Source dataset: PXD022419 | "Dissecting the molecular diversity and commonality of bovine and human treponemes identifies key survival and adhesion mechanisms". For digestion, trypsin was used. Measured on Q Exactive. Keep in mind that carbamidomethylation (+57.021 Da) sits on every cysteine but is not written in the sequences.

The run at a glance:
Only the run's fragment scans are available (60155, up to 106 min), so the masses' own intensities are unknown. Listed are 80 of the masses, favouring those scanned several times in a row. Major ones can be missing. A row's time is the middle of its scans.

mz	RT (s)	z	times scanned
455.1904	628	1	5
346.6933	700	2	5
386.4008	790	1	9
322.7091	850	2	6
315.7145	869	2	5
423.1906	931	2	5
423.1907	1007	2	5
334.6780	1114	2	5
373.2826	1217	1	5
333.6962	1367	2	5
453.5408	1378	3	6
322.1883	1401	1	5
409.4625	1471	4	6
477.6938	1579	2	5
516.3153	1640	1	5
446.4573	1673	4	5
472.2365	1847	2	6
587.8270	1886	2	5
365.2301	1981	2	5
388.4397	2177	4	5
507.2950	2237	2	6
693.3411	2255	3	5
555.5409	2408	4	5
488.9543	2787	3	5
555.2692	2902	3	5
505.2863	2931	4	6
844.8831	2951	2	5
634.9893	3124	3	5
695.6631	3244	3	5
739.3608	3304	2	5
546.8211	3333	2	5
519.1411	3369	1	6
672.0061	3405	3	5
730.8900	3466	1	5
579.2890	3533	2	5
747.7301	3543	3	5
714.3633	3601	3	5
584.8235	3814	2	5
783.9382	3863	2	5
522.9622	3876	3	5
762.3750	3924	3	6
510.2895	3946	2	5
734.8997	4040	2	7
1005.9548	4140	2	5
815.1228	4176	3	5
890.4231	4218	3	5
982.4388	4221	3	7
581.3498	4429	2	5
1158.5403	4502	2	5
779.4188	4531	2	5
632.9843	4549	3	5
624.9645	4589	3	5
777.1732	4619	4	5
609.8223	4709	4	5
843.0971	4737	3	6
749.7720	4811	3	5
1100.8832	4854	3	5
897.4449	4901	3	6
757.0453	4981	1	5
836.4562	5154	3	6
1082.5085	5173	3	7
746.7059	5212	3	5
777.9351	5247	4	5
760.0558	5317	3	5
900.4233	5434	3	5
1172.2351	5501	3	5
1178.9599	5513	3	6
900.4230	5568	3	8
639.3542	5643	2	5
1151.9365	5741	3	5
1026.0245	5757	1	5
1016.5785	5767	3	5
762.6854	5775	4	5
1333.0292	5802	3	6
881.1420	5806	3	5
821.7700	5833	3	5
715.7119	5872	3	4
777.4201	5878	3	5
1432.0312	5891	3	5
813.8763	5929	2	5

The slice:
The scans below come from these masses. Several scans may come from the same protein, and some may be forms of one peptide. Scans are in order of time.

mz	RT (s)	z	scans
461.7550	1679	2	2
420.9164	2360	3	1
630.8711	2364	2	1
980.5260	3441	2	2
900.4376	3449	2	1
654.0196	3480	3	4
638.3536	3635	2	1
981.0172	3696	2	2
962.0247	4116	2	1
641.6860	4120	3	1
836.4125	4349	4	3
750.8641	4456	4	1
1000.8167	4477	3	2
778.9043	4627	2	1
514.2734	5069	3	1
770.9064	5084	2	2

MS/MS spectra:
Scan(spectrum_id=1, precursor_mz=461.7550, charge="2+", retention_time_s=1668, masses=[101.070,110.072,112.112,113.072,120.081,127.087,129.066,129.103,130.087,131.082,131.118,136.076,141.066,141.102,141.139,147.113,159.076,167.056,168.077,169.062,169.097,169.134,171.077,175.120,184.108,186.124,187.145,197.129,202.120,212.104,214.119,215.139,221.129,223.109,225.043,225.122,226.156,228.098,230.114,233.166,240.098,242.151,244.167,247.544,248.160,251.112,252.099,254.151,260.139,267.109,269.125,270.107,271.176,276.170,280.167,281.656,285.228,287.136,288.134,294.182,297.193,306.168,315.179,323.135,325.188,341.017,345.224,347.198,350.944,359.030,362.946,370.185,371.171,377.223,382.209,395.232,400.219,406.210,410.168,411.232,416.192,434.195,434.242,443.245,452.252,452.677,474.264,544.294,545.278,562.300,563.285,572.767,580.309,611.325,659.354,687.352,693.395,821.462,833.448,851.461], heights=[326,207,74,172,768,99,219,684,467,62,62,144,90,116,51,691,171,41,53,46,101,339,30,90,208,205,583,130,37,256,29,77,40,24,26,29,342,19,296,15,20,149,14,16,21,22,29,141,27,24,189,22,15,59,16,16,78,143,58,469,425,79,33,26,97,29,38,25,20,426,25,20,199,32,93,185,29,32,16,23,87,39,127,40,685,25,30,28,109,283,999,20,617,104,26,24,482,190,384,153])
Candidates, best first:
* AGTIQGTFK	very high
Source protein: Lipoprotein (FUT82_14450, A0AAE6M8L7, Treponema phagedenis)
Interpreted peaks: 147.11 y1+, 294.18 y2+, 395.23 y3+, 452.25 y4+, 580.31 y5+, 693.40 y6+, 347.20 y6++, 851.46 y8+, 129.07 b2+, 230.11 b3+, 129.10 y1-H2O+, 130.09 y1-NH3+, 276.17 y2-H2O+, 377.22 y3-H2O+, 434.24 y4-H2O+, 562.30 y5-H2O+, 563.29 y5-NH3+, 281.66 y5-H2O++, 833.45 y8-H2O+, 212.10 b3-H2O+, 325.19 b4-H2O+, 101.07 a2+, 202.12 a3+, 131.08 internal-GT-CO, 141.07 internal-GT-H2O, 159.08 internal-GT, 187.15 internal-TI-CO, 197.13 internal-TI-H2O, 215.14 internal-TI, 242.15 internal-IQ, 269.13 internal-QGT-H2O, 287.14 internal-QGT, 400.22 internal-GTIQ, 120.08 imm F

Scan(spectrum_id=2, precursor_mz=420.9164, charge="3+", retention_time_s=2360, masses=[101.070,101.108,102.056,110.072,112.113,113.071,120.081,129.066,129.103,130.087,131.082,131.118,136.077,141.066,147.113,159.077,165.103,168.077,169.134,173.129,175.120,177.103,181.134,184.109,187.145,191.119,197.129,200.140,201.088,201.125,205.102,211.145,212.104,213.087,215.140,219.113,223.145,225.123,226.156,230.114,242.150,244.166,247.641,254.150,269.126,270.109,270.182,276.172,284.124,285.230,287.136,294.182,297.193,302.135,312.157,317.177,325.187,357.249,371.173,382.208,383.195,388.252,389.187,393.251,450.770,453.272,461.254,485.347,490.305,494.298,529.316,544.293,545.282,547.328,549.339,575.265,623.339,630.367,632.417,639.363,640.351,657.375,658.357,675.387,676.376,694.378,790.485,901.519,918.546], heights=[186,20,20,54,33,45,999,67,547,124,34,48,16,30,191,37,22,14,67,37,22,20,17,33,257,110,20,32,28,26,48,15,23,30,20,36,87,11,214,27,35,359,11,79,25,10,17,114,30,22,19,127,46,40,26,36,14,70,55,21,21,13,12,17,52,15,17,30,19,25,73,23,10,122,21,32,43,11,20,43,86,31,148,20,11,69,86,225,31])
Compared with scan 1, this peptide measures about 338.23 Da heavier. Recurring here: scan 1's b2+, b3+ and y1+. Shifted by that mass: that scan's y2+ to 632.42 (y5+ here), y4+ to 790.49 (y7+ here), y5+ to 918.55 (y8+ here).
Candidates, best first:
* AGTIQGTFKLPK	very high
Source protein: Lipoprotein (FUT82_14450, A0AAE6M8L7, Treponema phagedenis)
Interpreted peaks: 147.11 y1+, 244.17 y2+, 357.25 y3+, 485.35 y4+, 632.42 y5+, 790.49 y7+, 918.55 y8+, 129.07 b2+, 230.11 b3+, 129.10 y1-H2O+, 130.09 y1-NH3+, 226.16 y2-H2O+, 901.52 y8-NH3+, 450.77 y8-H2O++, 212.10 b3-H2O+, 325.19 b4-H2O+, 101.07 a2+, 131.08 internal-GT-CO, 141.07 internal-GT-H2O, 159.08 internal-GT, 187.15 internal-TI-CO, 197.13 internal-TI-H2O, 211.15 internal-LP, 215.14 internal-TI, 242.15 internal-IQ, 269.13 internal-QGT-H2O, 276.17 internal-FK, 287.14 internal-QGT, 490.31 internal-TFKL, 101.11 imm K, 120.08 imm F
Probably mixed in: FAETVFK/2 at m/z 421.23, with 219.11 b2+, 294.18 y2+, 393.25 y3+, 494.30 y4+, 623.34 y5+, 694.38 y6+

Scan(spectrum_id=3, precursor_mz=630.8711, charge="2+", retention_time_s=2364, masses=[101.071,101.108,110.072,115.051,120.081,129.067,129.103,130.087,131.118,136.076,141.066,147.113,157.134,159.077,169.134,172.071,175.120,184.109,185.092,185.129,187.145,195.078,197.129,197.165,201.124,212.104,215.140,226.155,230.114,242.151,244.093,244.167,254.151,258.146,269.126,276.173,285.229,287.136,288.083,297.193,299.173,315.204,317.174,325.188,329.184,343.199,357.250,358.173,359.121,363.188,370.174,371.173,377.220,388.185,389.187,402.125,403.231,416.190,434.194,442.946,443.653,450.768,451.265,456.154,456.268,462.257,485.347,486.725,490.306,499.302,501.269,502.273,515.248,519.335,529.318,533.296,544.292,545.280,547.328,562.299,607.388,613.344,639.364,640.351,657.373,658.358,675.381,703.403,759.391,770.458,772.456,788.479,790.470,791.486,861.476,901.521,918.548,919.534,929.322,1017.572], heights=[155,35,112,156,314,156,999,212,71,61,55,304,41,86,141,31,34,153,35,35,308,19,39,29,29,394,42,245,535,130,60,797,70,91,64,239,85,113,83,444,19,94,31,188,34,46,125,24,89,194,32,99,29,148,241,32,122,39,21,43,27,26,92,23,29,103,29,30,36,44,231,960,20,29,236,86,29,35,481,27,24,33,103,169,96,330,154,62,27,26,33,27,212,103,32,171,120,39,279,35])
Same neutral mass as scan 2, in a different charge state and at about the same time. Shared peaks include scan 2's b2+, b3+, y1+, y2+, y3+, y4+ and y8+.
Candidates, best first:
* AGTIQGTFKLPK	very high
Source protein: Lipoprotein (FUT82_14450, A0AAE6M8L7, Treponema phagedenis)
Interpreted peaks: 147.11 y1+, 244.17 y2+, 357.25 y3+, 485.35 y4+, 918.55 y8+, 129.07 b2+, 230.11 b3+, 343.20 b4+, 1017.57 b10+, 129.10 y1-H2O+, 130.09 y1-NH3+, 226.16 y2-H2O+, 901.52 y8-NH3+, 450.77 y8-H2O++, 451.27 y8-NH3++, 212.10 b3-H2O+, 325.19 b4-H2O+, 101.07 a2+, 315.20 a4+, 269.13 internal-QGT-H2O, 287.14 internal-QGT, 299.17 internal-IQG, 377.22 internal-TFK, 490.31 internal-TFKL, 101.11 imm K, 120.08 imm F

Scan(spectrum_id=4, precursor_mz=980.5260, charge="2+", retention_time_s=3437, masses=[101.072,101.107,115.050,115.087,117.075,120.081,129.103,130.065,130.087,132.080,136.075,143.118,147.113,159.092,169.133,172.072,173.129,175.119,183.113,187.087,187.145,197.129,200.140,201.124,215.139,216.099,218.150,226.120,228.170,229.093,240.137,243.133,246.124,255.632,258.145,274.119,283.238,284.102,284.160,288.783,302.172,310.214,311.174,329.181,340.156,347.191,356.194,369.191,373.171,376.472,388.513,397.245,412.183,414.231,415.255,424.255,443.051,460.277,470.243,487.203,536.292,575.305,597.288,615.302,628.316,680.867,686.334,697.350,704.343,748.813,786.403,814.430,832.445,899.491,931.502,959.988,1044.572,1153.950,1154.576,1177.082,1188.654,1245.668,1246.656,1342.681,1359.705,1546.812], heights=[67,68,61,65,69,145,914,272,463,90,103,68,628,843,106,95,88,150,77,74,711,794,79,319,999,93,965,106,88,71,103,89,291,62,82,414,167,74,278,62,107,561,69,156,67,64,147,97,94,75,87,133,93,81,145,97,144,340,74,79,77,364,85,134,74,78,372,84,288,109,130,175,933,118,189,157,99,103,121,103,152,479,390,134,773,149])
Candidates, best first:
* LTLSWNGGSLVKEDLEAK	very high
Source protein: Lipoprotein (FUT82_14450, A0AAE6M8L7, Treponema phagedenis)
Interpreted peaks: 147.11 y1+, 218.15 y2+, 347.19 y3+, 460.28 y4+, 575.31 y5+, 704.34 y6+, 832.45 y7+, 931.50 y8+, 1188.65 y11+, 1245.67 y12+, 1359.71 y13+, 215.14 b2+, 415.26 b4+, 129.10 y1-H2O+, 130.09 y1-NH3+, 200.14 y2-H2O+, 201.12 y2-NH3+, 329.18 y3-H2O+, 686.33 y6-H2O+, 814.43 y7-H2O+, 1342.68 y13-NH3+, 197.13 b2-H2O+, 310.21 b3-H2O+, 397.25 b4-H2O+, 187.15 a2+, 115.05 internal-GG, 172.07 internal-NG, 228.17 internal-VK, 229.09 internal-NGG, 240.14 internal-KE-H2O, 243.13 internal-LE, 246.12 internal-SW-CO, 258.15 internal-KE, 274.12 internal-SW, 284.16 internal-TLS-H2O, 302.17 internal-TLS, 373.17 internal-KED, 487.20 internal-EDLE, 101.11 imm K, 159.09 imm W

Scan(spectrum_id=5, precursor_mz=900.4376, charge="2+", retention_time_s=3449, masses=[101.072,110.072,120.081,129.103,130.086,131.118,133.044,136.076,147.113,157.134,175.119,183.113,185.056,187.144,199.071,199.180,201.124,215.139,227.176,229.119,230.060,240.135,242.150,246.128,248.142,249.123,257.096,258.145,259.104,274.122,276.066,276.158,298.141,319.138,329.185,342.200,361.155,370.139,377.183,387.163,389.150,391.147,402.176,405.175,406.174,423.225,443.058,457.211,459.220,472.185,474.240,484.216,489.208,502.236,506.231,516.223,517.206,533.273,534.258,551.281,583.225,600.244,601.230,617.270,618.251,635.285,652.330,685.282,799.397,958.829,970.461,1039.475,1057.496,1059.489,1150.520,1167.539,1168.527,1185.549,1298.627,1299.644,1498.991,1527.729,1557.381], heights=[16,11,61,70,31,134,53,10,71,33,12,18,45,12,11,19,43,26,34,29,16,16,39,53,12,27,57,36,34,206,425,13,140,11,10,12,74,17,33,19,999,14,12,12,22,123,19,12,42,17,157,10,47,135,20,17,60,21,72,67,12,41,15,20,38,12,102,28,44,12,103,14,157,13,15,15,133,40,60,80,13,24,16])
Candidates, best first:
* ICDIIQSGNFTQFEK	very high
Source protein: AmmeMemoRadiSam system protein A (amrA, A0AAE6M994, Treponema phagedenis)
Interpreted peaks: 147.11 y1+, 276.16 y2+, 423.23 y3+, 551.28 y4+, 652.33 y5+, 799.40 y6+, 970.46 y8+, 1057.50 y9+, 1185.55 y10+, 1298.63 y11+, 274.12 b2+, 389.15 b3+, 502.24 b4+, 129.10 y1-H2O+, 130.09 y1-NH3+, 258.15 y2-H2O+, 533.27 y4-H2O+, 534.26 y4-NH3+, 1039.48 y9-H2O+, 1167.54 y10-H2O+, 1168.53 y10-NH3+, 484.22 b4-H2O+, 246.13 a2+, 361.16 a3+, 474.24 a4+, 199.18 internal-II-CO, 201.12 internal-DI-CO, 227.18 internal-II, 229.12 internal-DI, 242.15 internal-IQ, 249.12 internal-FT, 259.10 internal-SGN, 276.07 internal-CD, 319.14 internal-GNF, 329.19 internal-IQS, 342.20 internal-DII, 377.18 internal-FTQ, 387.16 internal-QSGN, 405.18 internal-QFE, 406.17 internal-SGNF, 101.07 imm Q, 120.08 imm F, 133.04 imm C(cam)

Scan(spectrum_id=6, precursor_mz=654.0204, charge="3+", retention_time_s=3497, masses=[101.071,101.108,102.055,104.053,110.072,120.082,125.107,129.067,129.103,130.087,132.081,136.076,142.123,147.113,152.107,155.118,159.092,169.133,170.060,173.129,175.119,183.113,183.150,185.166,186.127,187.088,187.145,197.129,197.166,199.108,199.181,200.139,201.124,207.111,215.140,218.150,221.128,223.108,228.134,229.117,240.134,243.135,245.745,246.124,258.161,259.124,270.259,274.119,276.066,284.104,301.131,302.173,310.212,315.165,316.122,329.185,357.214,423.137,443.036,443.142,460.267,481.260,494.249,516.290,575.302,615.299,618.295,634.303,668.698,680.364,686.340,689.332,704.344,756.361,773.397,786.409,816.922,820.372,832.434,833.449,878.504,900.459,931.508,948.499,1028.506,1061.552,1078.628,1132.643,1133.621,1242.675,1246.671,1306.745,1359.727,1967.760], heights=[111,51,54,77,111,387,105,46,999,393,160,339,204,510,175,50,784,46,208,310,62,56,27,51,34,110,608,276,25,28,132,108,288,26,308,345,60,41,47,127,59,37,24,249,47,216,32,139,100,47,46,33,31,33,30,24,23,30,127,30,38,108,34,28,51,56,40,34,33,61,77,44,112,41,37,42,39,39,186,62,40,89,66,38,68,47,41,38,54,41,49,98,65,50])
Same neutral mass as scan 4, in a different charge state. Recurring here: scan 4's b2+, y1+, y2+, y5+, y6+, y7+, y8+ and y13+.
Candidates, best first:
* LTLSWNGGSLVKEDLEAK	very high
Source protein: Lipoprotein (FUT82_14450, A0AAE6M8L7, Treponema phagedenis)
Interpreted peaks: 147.11 y1+, 218.15 y2+, 575.30 y5+, 704.34 y6+, 832.43 y7+, 931.51 y8+, 1359.73 y13+, 680.36 y13++, 773.40 y14++, 816.92 y15++, 215.14 b2+, 129.10 y1-H2O+, 130.09 y1-NH3+, 200.14 y2-H2O+, 201.12 y2-NH3+, 329.19 y3-H2O+, 686.34 y6-H2O+, 197.13 b2-H2O+, 310.21 b3-H2O+, 187.15 a2+, 302.17 internal-TLS, 315.17 internal-GGSL, 357.21 internal-VKE, 101.11 imm K, 102.06 imm E, 159.09 imm W

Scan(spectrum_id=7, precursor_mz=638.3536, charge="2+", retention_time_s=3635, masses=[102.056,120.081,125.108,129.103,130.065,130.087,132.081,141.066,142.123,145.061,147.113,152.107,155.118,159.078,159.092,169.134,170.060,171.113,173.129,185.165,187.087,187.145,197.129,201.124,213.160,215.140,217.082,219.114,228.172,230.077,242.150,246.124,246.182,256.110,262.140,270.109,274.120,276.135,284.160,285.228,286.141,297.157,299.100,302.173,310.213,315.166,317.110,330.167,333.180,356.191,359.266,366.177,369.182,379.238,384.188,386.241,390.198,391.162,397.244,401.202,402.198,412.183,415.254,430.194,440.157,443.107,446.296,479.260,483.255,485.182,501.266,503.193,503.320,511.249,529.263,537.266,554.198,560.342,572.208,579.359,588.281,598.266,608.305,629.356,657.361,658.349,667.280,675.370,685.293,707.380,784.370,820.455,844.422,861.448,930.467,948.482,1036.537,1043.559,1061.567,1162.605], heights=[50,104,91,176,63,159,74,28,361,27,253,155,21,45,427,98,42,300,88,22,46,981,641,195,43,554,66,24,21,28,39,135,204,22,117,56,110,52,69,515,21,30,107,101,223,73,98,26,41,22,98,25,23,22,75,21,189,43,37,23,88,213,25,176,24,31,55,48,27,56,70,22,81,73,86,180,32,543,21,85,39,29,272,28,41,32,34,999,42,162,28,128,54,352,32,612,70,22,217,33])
Relative to scan 4, this peptide measures about 684.34 Da lighter. Shared peaks include that scan's b2+, b4+ and y1+. Moved by the same mass: that scan's y13+ to 675.37 (y7+ here).
Candidates, best first:
* LTLSWN(+0.98)GGSLVK	very high
Source protein: Lipoprotein (FUT82_14450, A0AAE6M8L7, Treponema phagedenis)
Interpreted peaks: 147.11 y1+, 246.18 y2+, 359.27 y3+, 446.30 y4+, 503.32 y5+, 560.34 y6+, 675.37 y7+, 861.45 y8+, 948.48 y9+, 1061.57 y10+, 1162.61 y11+, 215.14 b2+, 415.25 b4+, 129.10 y1-H2O+, 130.09 y1-NH3+, 228.17 y2-H2O+, 657.36 y7-H2O+, 658.35 y7-NH3+, 844.42 y8-NH3+, 930.47 y9-H2O+, 1043.56 y10-H2O+, 197.13 b2-H2O+, 310.21 b3-H2O+, 397.24 b4-H2O+, 187.15 a2+, 145.06 internal-GS, 173.13 internal-LS-CO, 185.17 internal-LV-CO, 201.12 internal-LS, 213.16 internal-LV, 230.08 internal-N(+0.98)GG, 246.12 internal-SW-CO, 256.11 internal-SW-H2O, 274.12 internal-SW, 284.16 internal-TLS-H2O, 302.17 internal-TLS, 315.17 internal-GGSL, 317.11 internal-N(+0.98)GGS, 159.09 imm W

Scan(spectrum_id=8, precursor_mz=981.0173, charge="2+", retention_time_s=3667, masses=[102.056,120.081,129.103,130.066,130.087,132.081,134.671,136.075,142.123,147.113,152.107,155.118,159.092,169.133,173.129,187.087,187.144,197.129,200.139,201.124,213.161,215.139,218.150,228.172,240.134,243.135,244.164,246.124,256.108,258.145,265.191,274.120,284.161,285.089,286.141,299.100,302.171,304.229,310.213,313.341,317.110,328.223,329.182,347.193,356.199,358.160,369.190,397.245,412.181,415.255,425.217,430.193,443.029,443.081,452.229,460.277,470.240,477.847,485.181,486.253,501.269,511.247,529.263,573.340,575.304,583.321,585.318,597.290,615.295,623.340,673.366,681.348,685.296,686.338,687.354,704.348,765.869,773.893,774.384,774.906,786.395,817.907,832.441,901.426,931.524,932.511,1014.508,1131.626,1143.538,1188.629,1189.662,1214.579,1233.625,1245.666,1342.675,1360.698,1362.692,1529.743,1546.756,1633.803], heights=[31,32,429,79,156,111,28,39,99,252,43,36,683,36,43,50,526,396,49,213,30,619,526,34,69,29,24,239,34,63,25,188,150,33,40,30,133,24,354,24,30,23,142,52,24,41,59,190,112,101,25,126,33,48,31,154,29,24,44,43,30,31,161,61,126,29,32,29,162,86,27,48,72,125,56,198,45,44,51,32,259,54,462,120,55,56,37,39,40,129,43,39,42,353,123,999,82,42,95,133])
Relative to scan 6, this peptide measures about 0.98 Da heavier. The peaks in common include that scan's b2+, y1+, y2+, y5+, y6+ and y7+. Moved by the same mass, divided by the ion's charge: that scan's y13+ to 1360.70, y14++ to 773.89.
Candidates, best first:
* LTLSWN(+0.98)GGSLVKEDLEAK	very high
Source protein: Lipoprotein (FUT82_14450, A0AAE6M8L7, Treponema phagedenis)
Interpreted peaks: 147.11 y1+, 218.15 y2+, 347.19 y3+, 460.28 y4+, 575.30 y5+, 704.35 y6+, 832.44 y7+, 1131.63 y10+, 1245.67 y12+, 623.34 y12++, 1360.70 y13+, 773.89 y14++, 1633.80 y15+, 215.14 b2+, 328.22 b3+, 415.26 b4+, 129.10 y1-H2O+, 130.09 y1-NH3+, 200.14 y2-H2O+, 201.12 y2-NH3+, 329.18 y3-H2O+, 686.34 y6-H2O+, 1342.68 y13-H2O+, 1529.74 y14-NH3+, 197.13 b2-H2O+, 310.21 b3-H2O+, 397.25 b4-H2O+, 583.32 b5-H2O+, 187.14 a2+, 213.16 internal-LV, 228.17 internal-VK, 240.13 internal-KE-H2O, 243.14 internal-LE, 246.12 internal-SW-CO, 256.11 internal-SW-H2O, 258.15 internal-KE, 274.12 internal-SW, 284.16 internal-TLS-H2O, 302.17 internal-TLS, 317.11 internal-N(+0.98)GGS, 358.16 internal-EDL, 486.25 internal-KEDL, 102.06 imm E, 159.09 imm W

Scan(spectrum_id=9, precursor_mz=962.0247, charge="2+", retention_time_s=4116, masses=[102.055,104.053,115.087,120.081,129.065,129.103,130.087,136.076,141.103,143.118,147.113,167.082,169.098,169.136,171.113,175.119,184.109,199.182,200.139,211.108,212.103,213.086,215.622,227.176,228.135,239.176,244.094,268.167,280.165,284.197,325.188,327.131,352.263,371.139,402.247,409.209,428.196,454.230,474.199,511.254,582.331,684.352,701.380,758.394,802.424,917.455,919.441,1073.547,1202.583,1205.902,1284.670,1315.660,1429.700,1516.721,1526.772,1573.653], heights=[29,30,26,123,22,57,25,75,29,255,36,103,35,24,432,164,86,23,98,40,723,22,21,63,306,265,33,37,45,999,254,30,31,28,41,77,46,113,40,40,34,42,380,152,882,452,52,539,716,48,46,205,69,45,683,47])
Candidates, best first:
* GLLLPNLEGVDTPAMQVR	very high
Source protein: AmmeMemoRadiSam system protein A (amrA, A0AAE6M994, Treponema phagedenis)
Interpreted peaks: 175.12 y1+, 402.25 y3+, 701.38 y6+, 802.42 y7+, 917.46 y8+, 1073.55 y10+, 1202.58 y11+, 1315.66 y12+, 1429.70 y13+, 1526.77 y14+, 171.11 b2+, 284.20 b3+, 684.35 y6-NH3+, 143.12 a2+, 141.10 internal-PA-CO, 169.10 internal-PA, 184.11 internal-PN-CO, 199.18 internal-LL-CO, 200.14 internal-NL-CO, 212.10 internal-PN, 227.18 internal-LL, 228.14 internal-NL, 325.19 internal-LPN, 428.20 internal-PAMQ, 454.23 internal-PNLE, 511.25 internal-PNLEG, 102.06 imm E, 104.05 imm M

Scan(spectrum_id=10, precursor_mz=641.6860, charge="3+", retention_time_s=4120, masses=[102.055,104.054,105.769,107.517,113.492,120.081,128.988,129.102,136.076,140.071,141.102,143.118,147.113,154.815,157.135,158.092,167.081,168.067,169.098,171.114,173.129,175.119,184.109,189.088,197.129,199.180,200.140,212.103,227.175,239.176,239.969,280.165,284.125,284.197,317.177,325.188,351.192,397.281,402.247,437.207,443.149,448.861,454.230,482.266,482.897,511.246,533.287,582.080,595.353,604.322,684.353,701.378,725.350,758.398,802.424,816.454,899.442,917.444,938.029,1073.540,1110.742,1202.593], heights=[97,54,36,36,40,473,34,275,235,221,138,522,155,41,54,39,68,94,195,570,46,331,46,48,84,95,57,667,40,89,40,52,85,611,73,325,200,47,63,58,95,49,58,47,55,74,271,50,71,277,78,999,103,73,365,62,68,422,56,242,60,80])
The same neutral mass as scan 9, in a different charge state and at about the same time. The peaks in common include that scan's b3+, y1+, y3+, y6+, y7+, y8+, y10+ and y11+.
Candidates, best first:
* GLLLPNLEGVDTPAMQVR	very high
Source protein: AmmeMemoRadiSam system protein A (amrA, A0AAE6M994, Treponema phagedenis)
Interpreted peaks: 175.12 y1+, 402.25 y3+, 533.29 y4+, 604.32 y5+, 701.38 y6+, 351.19 y6++, 802.42 y7+, 917.44 y8+, 1073.54 y10+, 1202.59 y11+, 171.11 b2+, 284.20 b3+, 397.28 b4+, 158.09 y1-NH3+, 684.35 y6-NH3+, 899.44 y8-H2O+, 143.12 a2+, 141.10 internal-PA-CO, 169.10 internal-PA, 184.11 internal-PN-CO, 199.18 internal-LL-CO, 212.10 internal-PN, 227.18 internal-LL, 325.19 internal-LPN, 454.23 internal-PNLE, 102.06 imm E, 104.05 imm M

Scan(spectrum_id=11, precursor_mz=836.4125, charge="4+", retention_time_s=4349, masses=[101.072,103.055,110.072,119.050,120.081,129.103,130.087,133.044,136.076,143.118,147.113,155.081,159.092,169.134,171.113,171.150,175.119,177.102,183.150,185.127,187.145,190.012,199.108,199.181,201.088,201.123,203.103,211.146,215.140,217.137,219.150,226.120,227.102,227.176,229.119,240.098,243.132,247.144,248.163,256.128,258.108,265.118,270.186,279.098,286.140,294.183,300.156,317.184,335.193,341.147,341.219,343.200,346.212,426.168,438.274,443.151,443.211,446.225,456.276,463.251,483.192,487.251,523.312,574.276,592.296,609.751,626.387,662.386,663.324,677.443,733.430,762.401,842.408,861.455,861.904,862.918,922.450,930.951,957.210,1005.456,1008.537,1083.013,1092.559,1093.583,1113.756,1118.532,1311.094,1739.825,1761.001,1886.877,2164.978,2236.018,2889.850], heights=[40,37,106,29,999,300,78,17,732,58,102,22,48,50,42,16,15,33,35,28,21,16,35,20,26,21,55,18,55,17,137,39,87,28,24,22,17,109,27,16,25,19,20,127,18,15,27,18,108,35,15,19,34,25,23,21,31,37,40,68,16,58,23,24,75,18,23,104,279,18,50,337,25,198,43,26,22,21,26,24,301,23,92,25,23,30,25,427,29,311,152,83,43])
Candidates, best first:
* VDKLADLEAHPENYSGFYDAVFVVAEQSTK	very high
Source protein: Lipoprotein (FUT82_14450, A0AAE6M8L7, Treponema phagedenis)
Interpreted peaks: 147.11 y1+, 248.16 y2+, 335.19 y3+, 463.25 y4+, 592.30 y5+, 663.32 y6+, 762.40 y7+, 861.46 y8+, 1008.54 y9+, 343.20 b3+, 456.28 b4+, 1092.56 b10+, 1739.83 b16+, 1886.88 b17+, 2164.98 b19+, 1083.01 b19++, 2236.02 b20+, 1118.53 b20++, 129.10 y1-H2O+, 130.09 y1-NH3+, 317.18 y3-H2O+, 159.09 y3-H2O++, 446.23 y4-NH3+, 574.28 y5-H2O+, 438.27 b4-H2O+, 861.90 b16-NH3++, 143.12 internal-AV-CO, 171.11 internal-AV, 185.13 internal-LA, 199.11 internal-PE-CO, 201.09 internal-EA, 201.12 internal-DL-CO, 215.14 internal-LE-CO, 219.15 internal-VF-CO, 227.10 internal-PE, 229.12 internal-DL, 240.10 internal-EQ-H2O, 243.13 internal-LE, 247.14 internal-VF, 258.11 internal-EQ, 279.10 internal-YD, 286.14 internal-DAV, 300.16 internal-LAD, 341.15 internal-PEN, 346.21 internal-VFV, 426.17 internal-FYD, 101.07 imm Q, 110.07 imm H, 120.08 imm F, 136.08 imm Y

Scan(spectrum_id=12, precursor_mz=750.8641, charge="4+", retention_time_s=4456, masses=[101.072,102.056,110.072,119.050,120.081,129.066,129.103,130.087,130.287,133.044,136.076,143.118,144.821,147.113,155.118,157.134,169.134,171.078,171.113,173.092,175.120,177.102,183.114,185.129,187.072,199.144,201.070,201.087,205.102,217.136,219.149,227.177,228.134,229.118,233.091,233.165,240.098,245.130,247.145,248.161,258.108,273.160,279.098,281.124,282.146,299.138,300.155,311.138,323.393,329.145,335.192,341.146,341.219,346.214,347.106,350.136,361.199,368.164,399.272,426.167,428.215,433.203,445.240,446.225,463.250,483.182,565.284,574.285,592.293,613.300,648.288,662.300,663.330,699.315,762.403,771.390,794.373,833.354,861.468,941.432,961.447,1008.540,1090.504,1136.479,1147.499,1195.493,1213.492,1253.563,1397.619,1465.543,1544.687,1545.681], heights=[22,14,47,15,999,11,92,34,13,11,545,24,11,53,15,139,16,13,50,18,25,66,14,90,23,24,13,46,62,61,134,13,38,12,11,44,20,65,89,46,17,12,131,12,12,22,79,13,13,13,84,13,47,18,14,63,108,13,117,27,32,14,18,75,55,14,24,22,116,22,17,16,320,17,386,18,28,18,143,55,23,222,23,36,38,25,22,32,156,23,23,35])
Compared with scan 11, the neutral mass is about 342.19 Da lighter. Shared peaks include that scan's y2+, y3+, y4+, y5+, y6+, y7+, y8+ and y9+. Moved by the same mass: that scan's b16+ to 1397.62 (b13+ here), b17+ to 1544.69 (b14+ here).
Candidates, best first:
* LADLEAHPENYSGFYDAVFVVAEQSTK	very high
Source protein: Lipoprotein (FUT82_14450, A0AAE6M8L7, Treponema phagedenis)
Interpreted peaks: 147.11 y1+, 248.16 y2+, 335.19 y3+, 463.25 y4+, 592.29 y5+, 663.33 y6+, 762.40 y7+, 861.47 y8+, 1008.54 y9+, 185.13 b2+, 300.16 b3+, 1090.50 b10+, 1253.56 b11+, 1397.62 b13+, 699.32 b13++, 1544.69 b14+, 129.10 y1-H2O+, 130.09 y1-NH3+, 445.24 y4-H2O+, 446.23 y4-NH3+, 574.29 y5-H2O+, 282.15 b3-H2O+, 662.30 b12-NH3++, 157.13 a2+, 143.12 internal-AV-CO, 171.11 internal-AV, 173.09 internal-EA-CO, 187.07 internal-AD, 199.14 internal-VV, 201.09 internal-EA, 219.15 internal-VF-CO, 229.12 internal-DL, 240.10 internal-EQ-H2O, 247.15 internal-VF, 258.11 internal-EQ, 279.10 internal-YD, 311.14 internal-FY, 329.15 internal-AEQ, 341.15 internal-PEN, 346.21 internal-VFV, 350.14 internal-YDA, 426.17 internal-FYD, 428.22 internal-VAEQ, 101.07 imm Q, 102.06 imm E, 110.07 imm H, 120.08 imm F, 136.08 imm Y, 1545.68 b14+ isotope

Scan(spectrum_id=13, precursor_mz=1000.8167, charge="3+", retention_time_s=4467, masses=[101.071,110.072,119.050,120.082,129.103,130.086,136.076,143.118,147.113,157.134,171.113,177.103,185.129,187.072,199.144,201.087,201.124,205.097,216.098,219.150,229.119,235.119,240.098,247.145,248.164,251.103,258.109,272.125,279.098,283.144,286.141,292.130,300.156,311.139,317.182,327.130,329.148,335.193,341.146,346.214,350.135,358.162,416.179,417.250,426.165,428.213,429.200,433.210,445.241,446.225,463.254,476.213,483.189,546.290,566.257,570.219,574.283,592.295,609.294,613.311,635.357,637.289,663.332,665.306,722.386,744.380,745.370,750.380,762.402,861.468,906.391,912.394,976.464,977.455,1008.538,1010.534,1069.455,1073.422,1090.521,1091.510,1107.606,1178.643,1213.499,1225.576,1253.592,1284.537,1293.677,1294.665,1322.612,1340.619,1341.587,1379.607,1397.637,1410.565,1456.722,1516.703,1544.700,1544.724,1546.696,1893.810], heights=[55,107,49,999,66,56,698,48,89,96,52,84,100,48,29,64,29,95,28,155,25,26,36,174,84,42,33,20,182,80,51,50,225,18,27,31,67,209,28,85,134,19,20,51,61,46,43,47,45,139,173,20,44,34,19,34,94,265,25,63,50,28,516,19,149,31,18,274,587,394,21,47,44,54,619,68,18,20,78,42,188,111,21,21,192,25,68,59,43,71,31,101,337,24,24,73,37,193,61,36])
Same neutral mass as scan 12, at another charge and at about the same time. Shared peaks include that scan's y2+, y3+, y4+, y5+, y6+, y7+, y8+ and y9+.
Candidates, best first:
* LADLEAHPENYSGFYDAVFVVAEQSTK	very high
Source protein: Lipoprotein (FUT82_14450, A0AAE6M8L7, Treponema phagedenis)
Interpreted peaks: 147.11 y1+, 248.16 y2+, 335.19 y3+, 463.25 y4+, 592.30 y5+, 663.33 y6+, 762.40 y7+, 861.47 y8+, 1008.54 y9+, 1107.61 y10+, 1178.64 y11+, 1293.68 y12+, 1456.72 y13+, 185.13 b2+, 300.16 b3+, 750.38 b7+, 1090.52 b10+, 1253.59 b11+, 1340.62 b12+, 1397.64 b13+, 1544.70 b14+, 129.10 y1-H2O+, 130.09 y1-NH3+, 317.18 y3-H2O+, 445.24 y4-H2O+, 446.23 y4-NH3+, 574.28 y5-H2O+, 745.37 y7-NH3+, 1322.61 b12-H2O+, 157.13 a2+, 722.39 a7+, 1516.70 a14+, 143.12 internal-AV-CO, 171.11 internal-AV, 177.10 internal-GF-CO, 187.07 internal-AD, 199.14 internal-VV, 201.09 internal-EA, 201.12 internal-DL-CO, 205.10 internal-GF, 216.10 internal-QS, 219.15 internal-VF-CO, 229.12 internal-DL, 235.12 internal-HP, 240.10 internal-EQ-H2O, 247.15 internal-VF, 251.10 internal-YS, 258.11 internal-EQ, 279.10 internal-YD, 283.14 internal-FY-CO, 286.14 internal-DAV, 292.13 internal-SGF, 311.14 internal-FY, 329.15 internal-AEQ, 341.15 internal-PEN, 346.21 internal-VFV, 350.14 internal-YDA, 358.16 internal-DLE, 416.18 internal-AEQS, 417.25 internal-AVFV, 426.17 internal-FYD, 428.21 internal-VAEQ, 429.20 internal-ADLE, 433.21 internal-DAVF, 483.19 internal-GFYD, 101.07 imm Q, 110.07 imm H, 120.08 imm F, 136.08 imm Y

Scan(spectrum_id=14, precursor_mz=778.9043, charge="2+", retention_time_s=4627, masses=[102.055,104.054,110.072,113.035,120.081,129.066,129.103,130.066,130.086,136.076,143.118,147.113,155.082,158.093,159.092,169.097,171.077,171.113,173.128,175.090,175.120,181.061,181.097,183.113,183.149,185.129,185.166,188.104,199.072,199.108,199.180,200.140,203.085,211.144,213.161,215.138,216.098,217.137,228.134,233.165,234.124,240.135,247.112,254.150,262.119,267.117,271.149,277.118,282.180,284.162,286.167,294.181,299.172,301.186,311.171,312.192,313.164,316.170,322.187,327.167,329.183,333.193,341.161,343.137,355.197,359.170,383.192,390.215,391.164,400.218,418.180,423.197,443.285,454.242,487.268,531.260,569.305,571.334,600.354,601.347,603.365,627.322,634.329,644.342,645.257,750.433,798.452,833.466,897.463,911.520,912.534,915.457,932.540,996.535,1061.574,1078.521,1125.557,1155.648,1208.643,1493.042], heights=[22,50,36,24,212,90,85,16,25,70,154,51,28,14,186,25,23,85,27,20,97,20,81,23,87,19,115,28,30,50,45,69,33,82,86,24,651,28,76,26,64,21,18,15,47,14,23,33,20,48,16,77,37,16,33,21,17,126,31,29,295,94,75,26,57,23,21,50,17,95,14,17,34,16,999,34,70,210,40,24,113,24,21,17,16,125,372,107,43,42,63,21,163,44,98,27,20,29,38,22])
Candidates, best first:
* GLNFEVM(+15.99)FPAIFR	high
Source protein: Lipoprotein (FUT82_14450, A0AAE6M8L7, Treponema phagedenis)
Interpreted peaks: 175.12 y1+, 322.19 y2+, 603.37 y5+, 750.43 y6+, 897.46 y7+, 996.54 y8+, 171.11 b2+, 158.09 y1-NH3+, 833.47 y7-CH4SO+, 932.54 y8-CH4SO+, 1061.57 y9-CH4SO+, 1208.64 y10-CH4SO+, 143.12 a2+, 102.06 imm E, 104.05 imm M, 120.08 imm F
Probably mixed in: TNLAMLIPTLPGWK/2 at m/z 777.94, with 147.11 y1+, 216.10 b2+, 329.18 b3+, 333.19 y2+, 390.22 y3+, 400.22 b4+, 487.27 y4+, 531.26 b5+, 600.35 y5+, 644.34 b6+, 798.45 y7+

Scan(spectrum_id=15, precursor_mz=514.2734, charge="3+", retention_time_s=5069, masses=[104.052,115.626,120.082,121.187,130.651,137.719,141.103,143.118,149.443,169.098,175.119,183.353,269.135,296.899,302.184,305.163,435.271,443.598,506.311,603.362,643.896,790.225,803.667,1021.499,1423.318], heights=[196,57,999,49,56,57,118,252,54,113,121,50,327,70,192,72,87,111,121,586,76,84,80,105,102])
Candidates, best first:
* GLNFEVMFPAIFR	high
Source protein: Lipoprotein (FUT82_14450, A0AAE6M8L7, Treponema phagedenis)
Interpreted peaks: 175.12 y1+, 435.27 y3+, 506.31 y4+, 603.36 y5+, 302.18 y5++, 305.16 y2-NH3+, 143.12 a2+, 141.10 internal-PA-CO, 169.10 internal-PA, 104.05 imm M, 120.08 imm F

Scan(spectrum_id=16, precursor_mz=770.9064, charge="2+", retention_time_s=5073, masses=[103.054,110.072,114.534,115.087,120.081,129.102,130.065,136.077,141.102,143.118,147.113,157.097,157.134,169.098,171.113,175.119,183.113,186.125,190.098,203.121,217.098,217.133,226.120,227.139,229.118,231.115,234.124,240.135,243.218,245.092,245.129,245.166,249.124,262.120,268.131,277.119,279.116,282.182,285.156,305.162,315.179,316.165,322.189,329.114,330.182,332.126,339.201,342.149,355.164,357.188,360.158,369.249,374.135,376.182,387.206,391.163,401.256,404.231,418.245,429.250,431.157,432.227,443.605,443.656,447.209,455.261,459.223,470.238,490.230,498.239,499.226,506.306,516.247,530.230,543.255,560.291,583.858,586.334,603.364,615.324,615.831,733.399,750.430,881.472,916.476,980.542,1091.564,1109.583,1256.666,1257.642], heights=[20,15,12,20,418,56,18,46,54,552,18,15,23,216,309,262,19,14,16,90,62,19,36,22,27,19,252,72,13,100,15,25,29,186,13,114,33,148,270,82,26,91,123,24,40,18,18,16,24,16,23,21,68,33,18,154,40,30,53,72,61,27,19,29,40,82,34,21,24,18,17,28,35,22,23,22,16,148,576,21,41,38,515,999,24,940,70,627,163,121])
The same neutral mass as scan 15, in a different charge state and at about the same time. The peaks in common include that scan's y1+, y4+ and y5+.
Candidates, best first:
* GLNFEVMFPAIFR	very high
Source protein: Lipoprotein (FUT82_14450, A0AAE6M8L7, Treponema phagedenis)
Interpreted peaks: 175.12 y1+, 322.19 y2+, 506.31 y4+, 603.36 y5+, 750.43 y6+, 881.47 y7+, 980.54 y8+, 1109.58 y9+, 171.11 b2+, 285.16 b3+, 432.23 b4+, 305.16 y2-NH3+, 418.25 y3-NH3+, 586.33 y5-NH3+, 733.40 y6-NH3+, 1091.56 y9-H2O+, 268.13 b3-NH3+, 543.26 b5-H2O+, 143.12 a2+, 404.23 a4+, 141.10 internal-PA-CO, 169.10 internal-PA, 203.12 internal-VM-CO, 217.13 internal-FP-CO, 229.12 internal-EV, 231.12 internal-VM, 234.12 internal-NF-CO, 245.13 internal-FP, 249.12 internal-FE-CO, 262.12 internal-NF, 277.12 internal-FE, 279.12 internal-MF, 282.18 internal-PAI, 316.17 internal-FPA, 342.15 internal-EVM-H2O, 360.16 internal-EVM, 391.16 internal-NFE, 429.25 internal-FPAI, 447.21 internal-MFPA, 490.23 internal-NFEV, 120.08 imm F

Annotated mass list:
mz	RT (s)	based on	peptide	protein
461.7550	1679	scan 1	AGTIQGTFK	Lipoprotein (A0AAE6M8L7)
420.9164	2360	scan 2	AGTIQGTFKLPK	Lipoprotein (A0AAE6M8L7)
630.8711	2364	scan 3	AGTIQGTFKLPK	Lipoprotein (A0AAE6M8L7)
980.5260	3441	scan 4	LTLSWNGGSLVKEDLEAK	Lipoprotein (A0AAE6M8L7)
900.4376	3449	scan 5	ICDIIQSGNFTQFEK	amrA
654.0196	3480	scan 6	LTLSWNGGSLVKEDLEAK	Lipoprotein (A0AAE6M8L7)
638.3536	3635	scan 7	LTLSWN(+0.98)GGSLVK	Lipoprotein (A0AAE6M8L7)
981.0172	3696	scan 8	LTLSWN(+0.98)GGSLVKEDLEAK	Lipoprotein (A0AAE6M8L7)
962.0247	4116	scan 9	GLLLPNLEGVDTPAMQVR	amrA
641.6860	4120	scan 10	GLLLPNLEGVDTPAMQVR	amrA
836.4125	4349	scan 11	VDKLADLEAHPENYSGFYDAVFVVAEQSTK	Lipoprotein (A0AAE6M8L7)
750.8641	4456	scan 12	LADLEAHPENYSGFYDAVFVVAEQSTK	Lipoprotein (A0AAE6M8L7)
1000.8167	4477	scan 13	LADLEAHPENYSGFYDAVFVVAEQSTK	Lipoprotein (A0AAE6M8L7)
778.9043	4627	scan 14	GLNFEVM(+15.99)FPAIFR	Lipoprotein (A0AAE6M8L7)
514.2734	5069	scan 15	GLNFEVMFPAIFR	Lipoprotein (A0AAE6M8L7)
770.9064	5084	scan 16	GLNFEVMFPAIFR	Lipoprotein (A0AAE6M8L7)

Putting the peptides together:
- Scans 1, 2, 3, 4, 6, 7, 8, 11, 12, 13, 14, 15 and 16: 7 peptides of Lipoprotein (FUT82_14450, A0AAE6M8L7, Treponema phagedenis). These scans cover residues 62-73, 79-91, 104-121 and 168-197 of its 200 residues.
- Scans 5, 9 and 10: 2 peptides of AmmeMemoRadiSam system protein A (amrA, A0AAE6M994, Treponema phagedenis). These scans cover residues 205-219 and 417-434 of its 459 residues.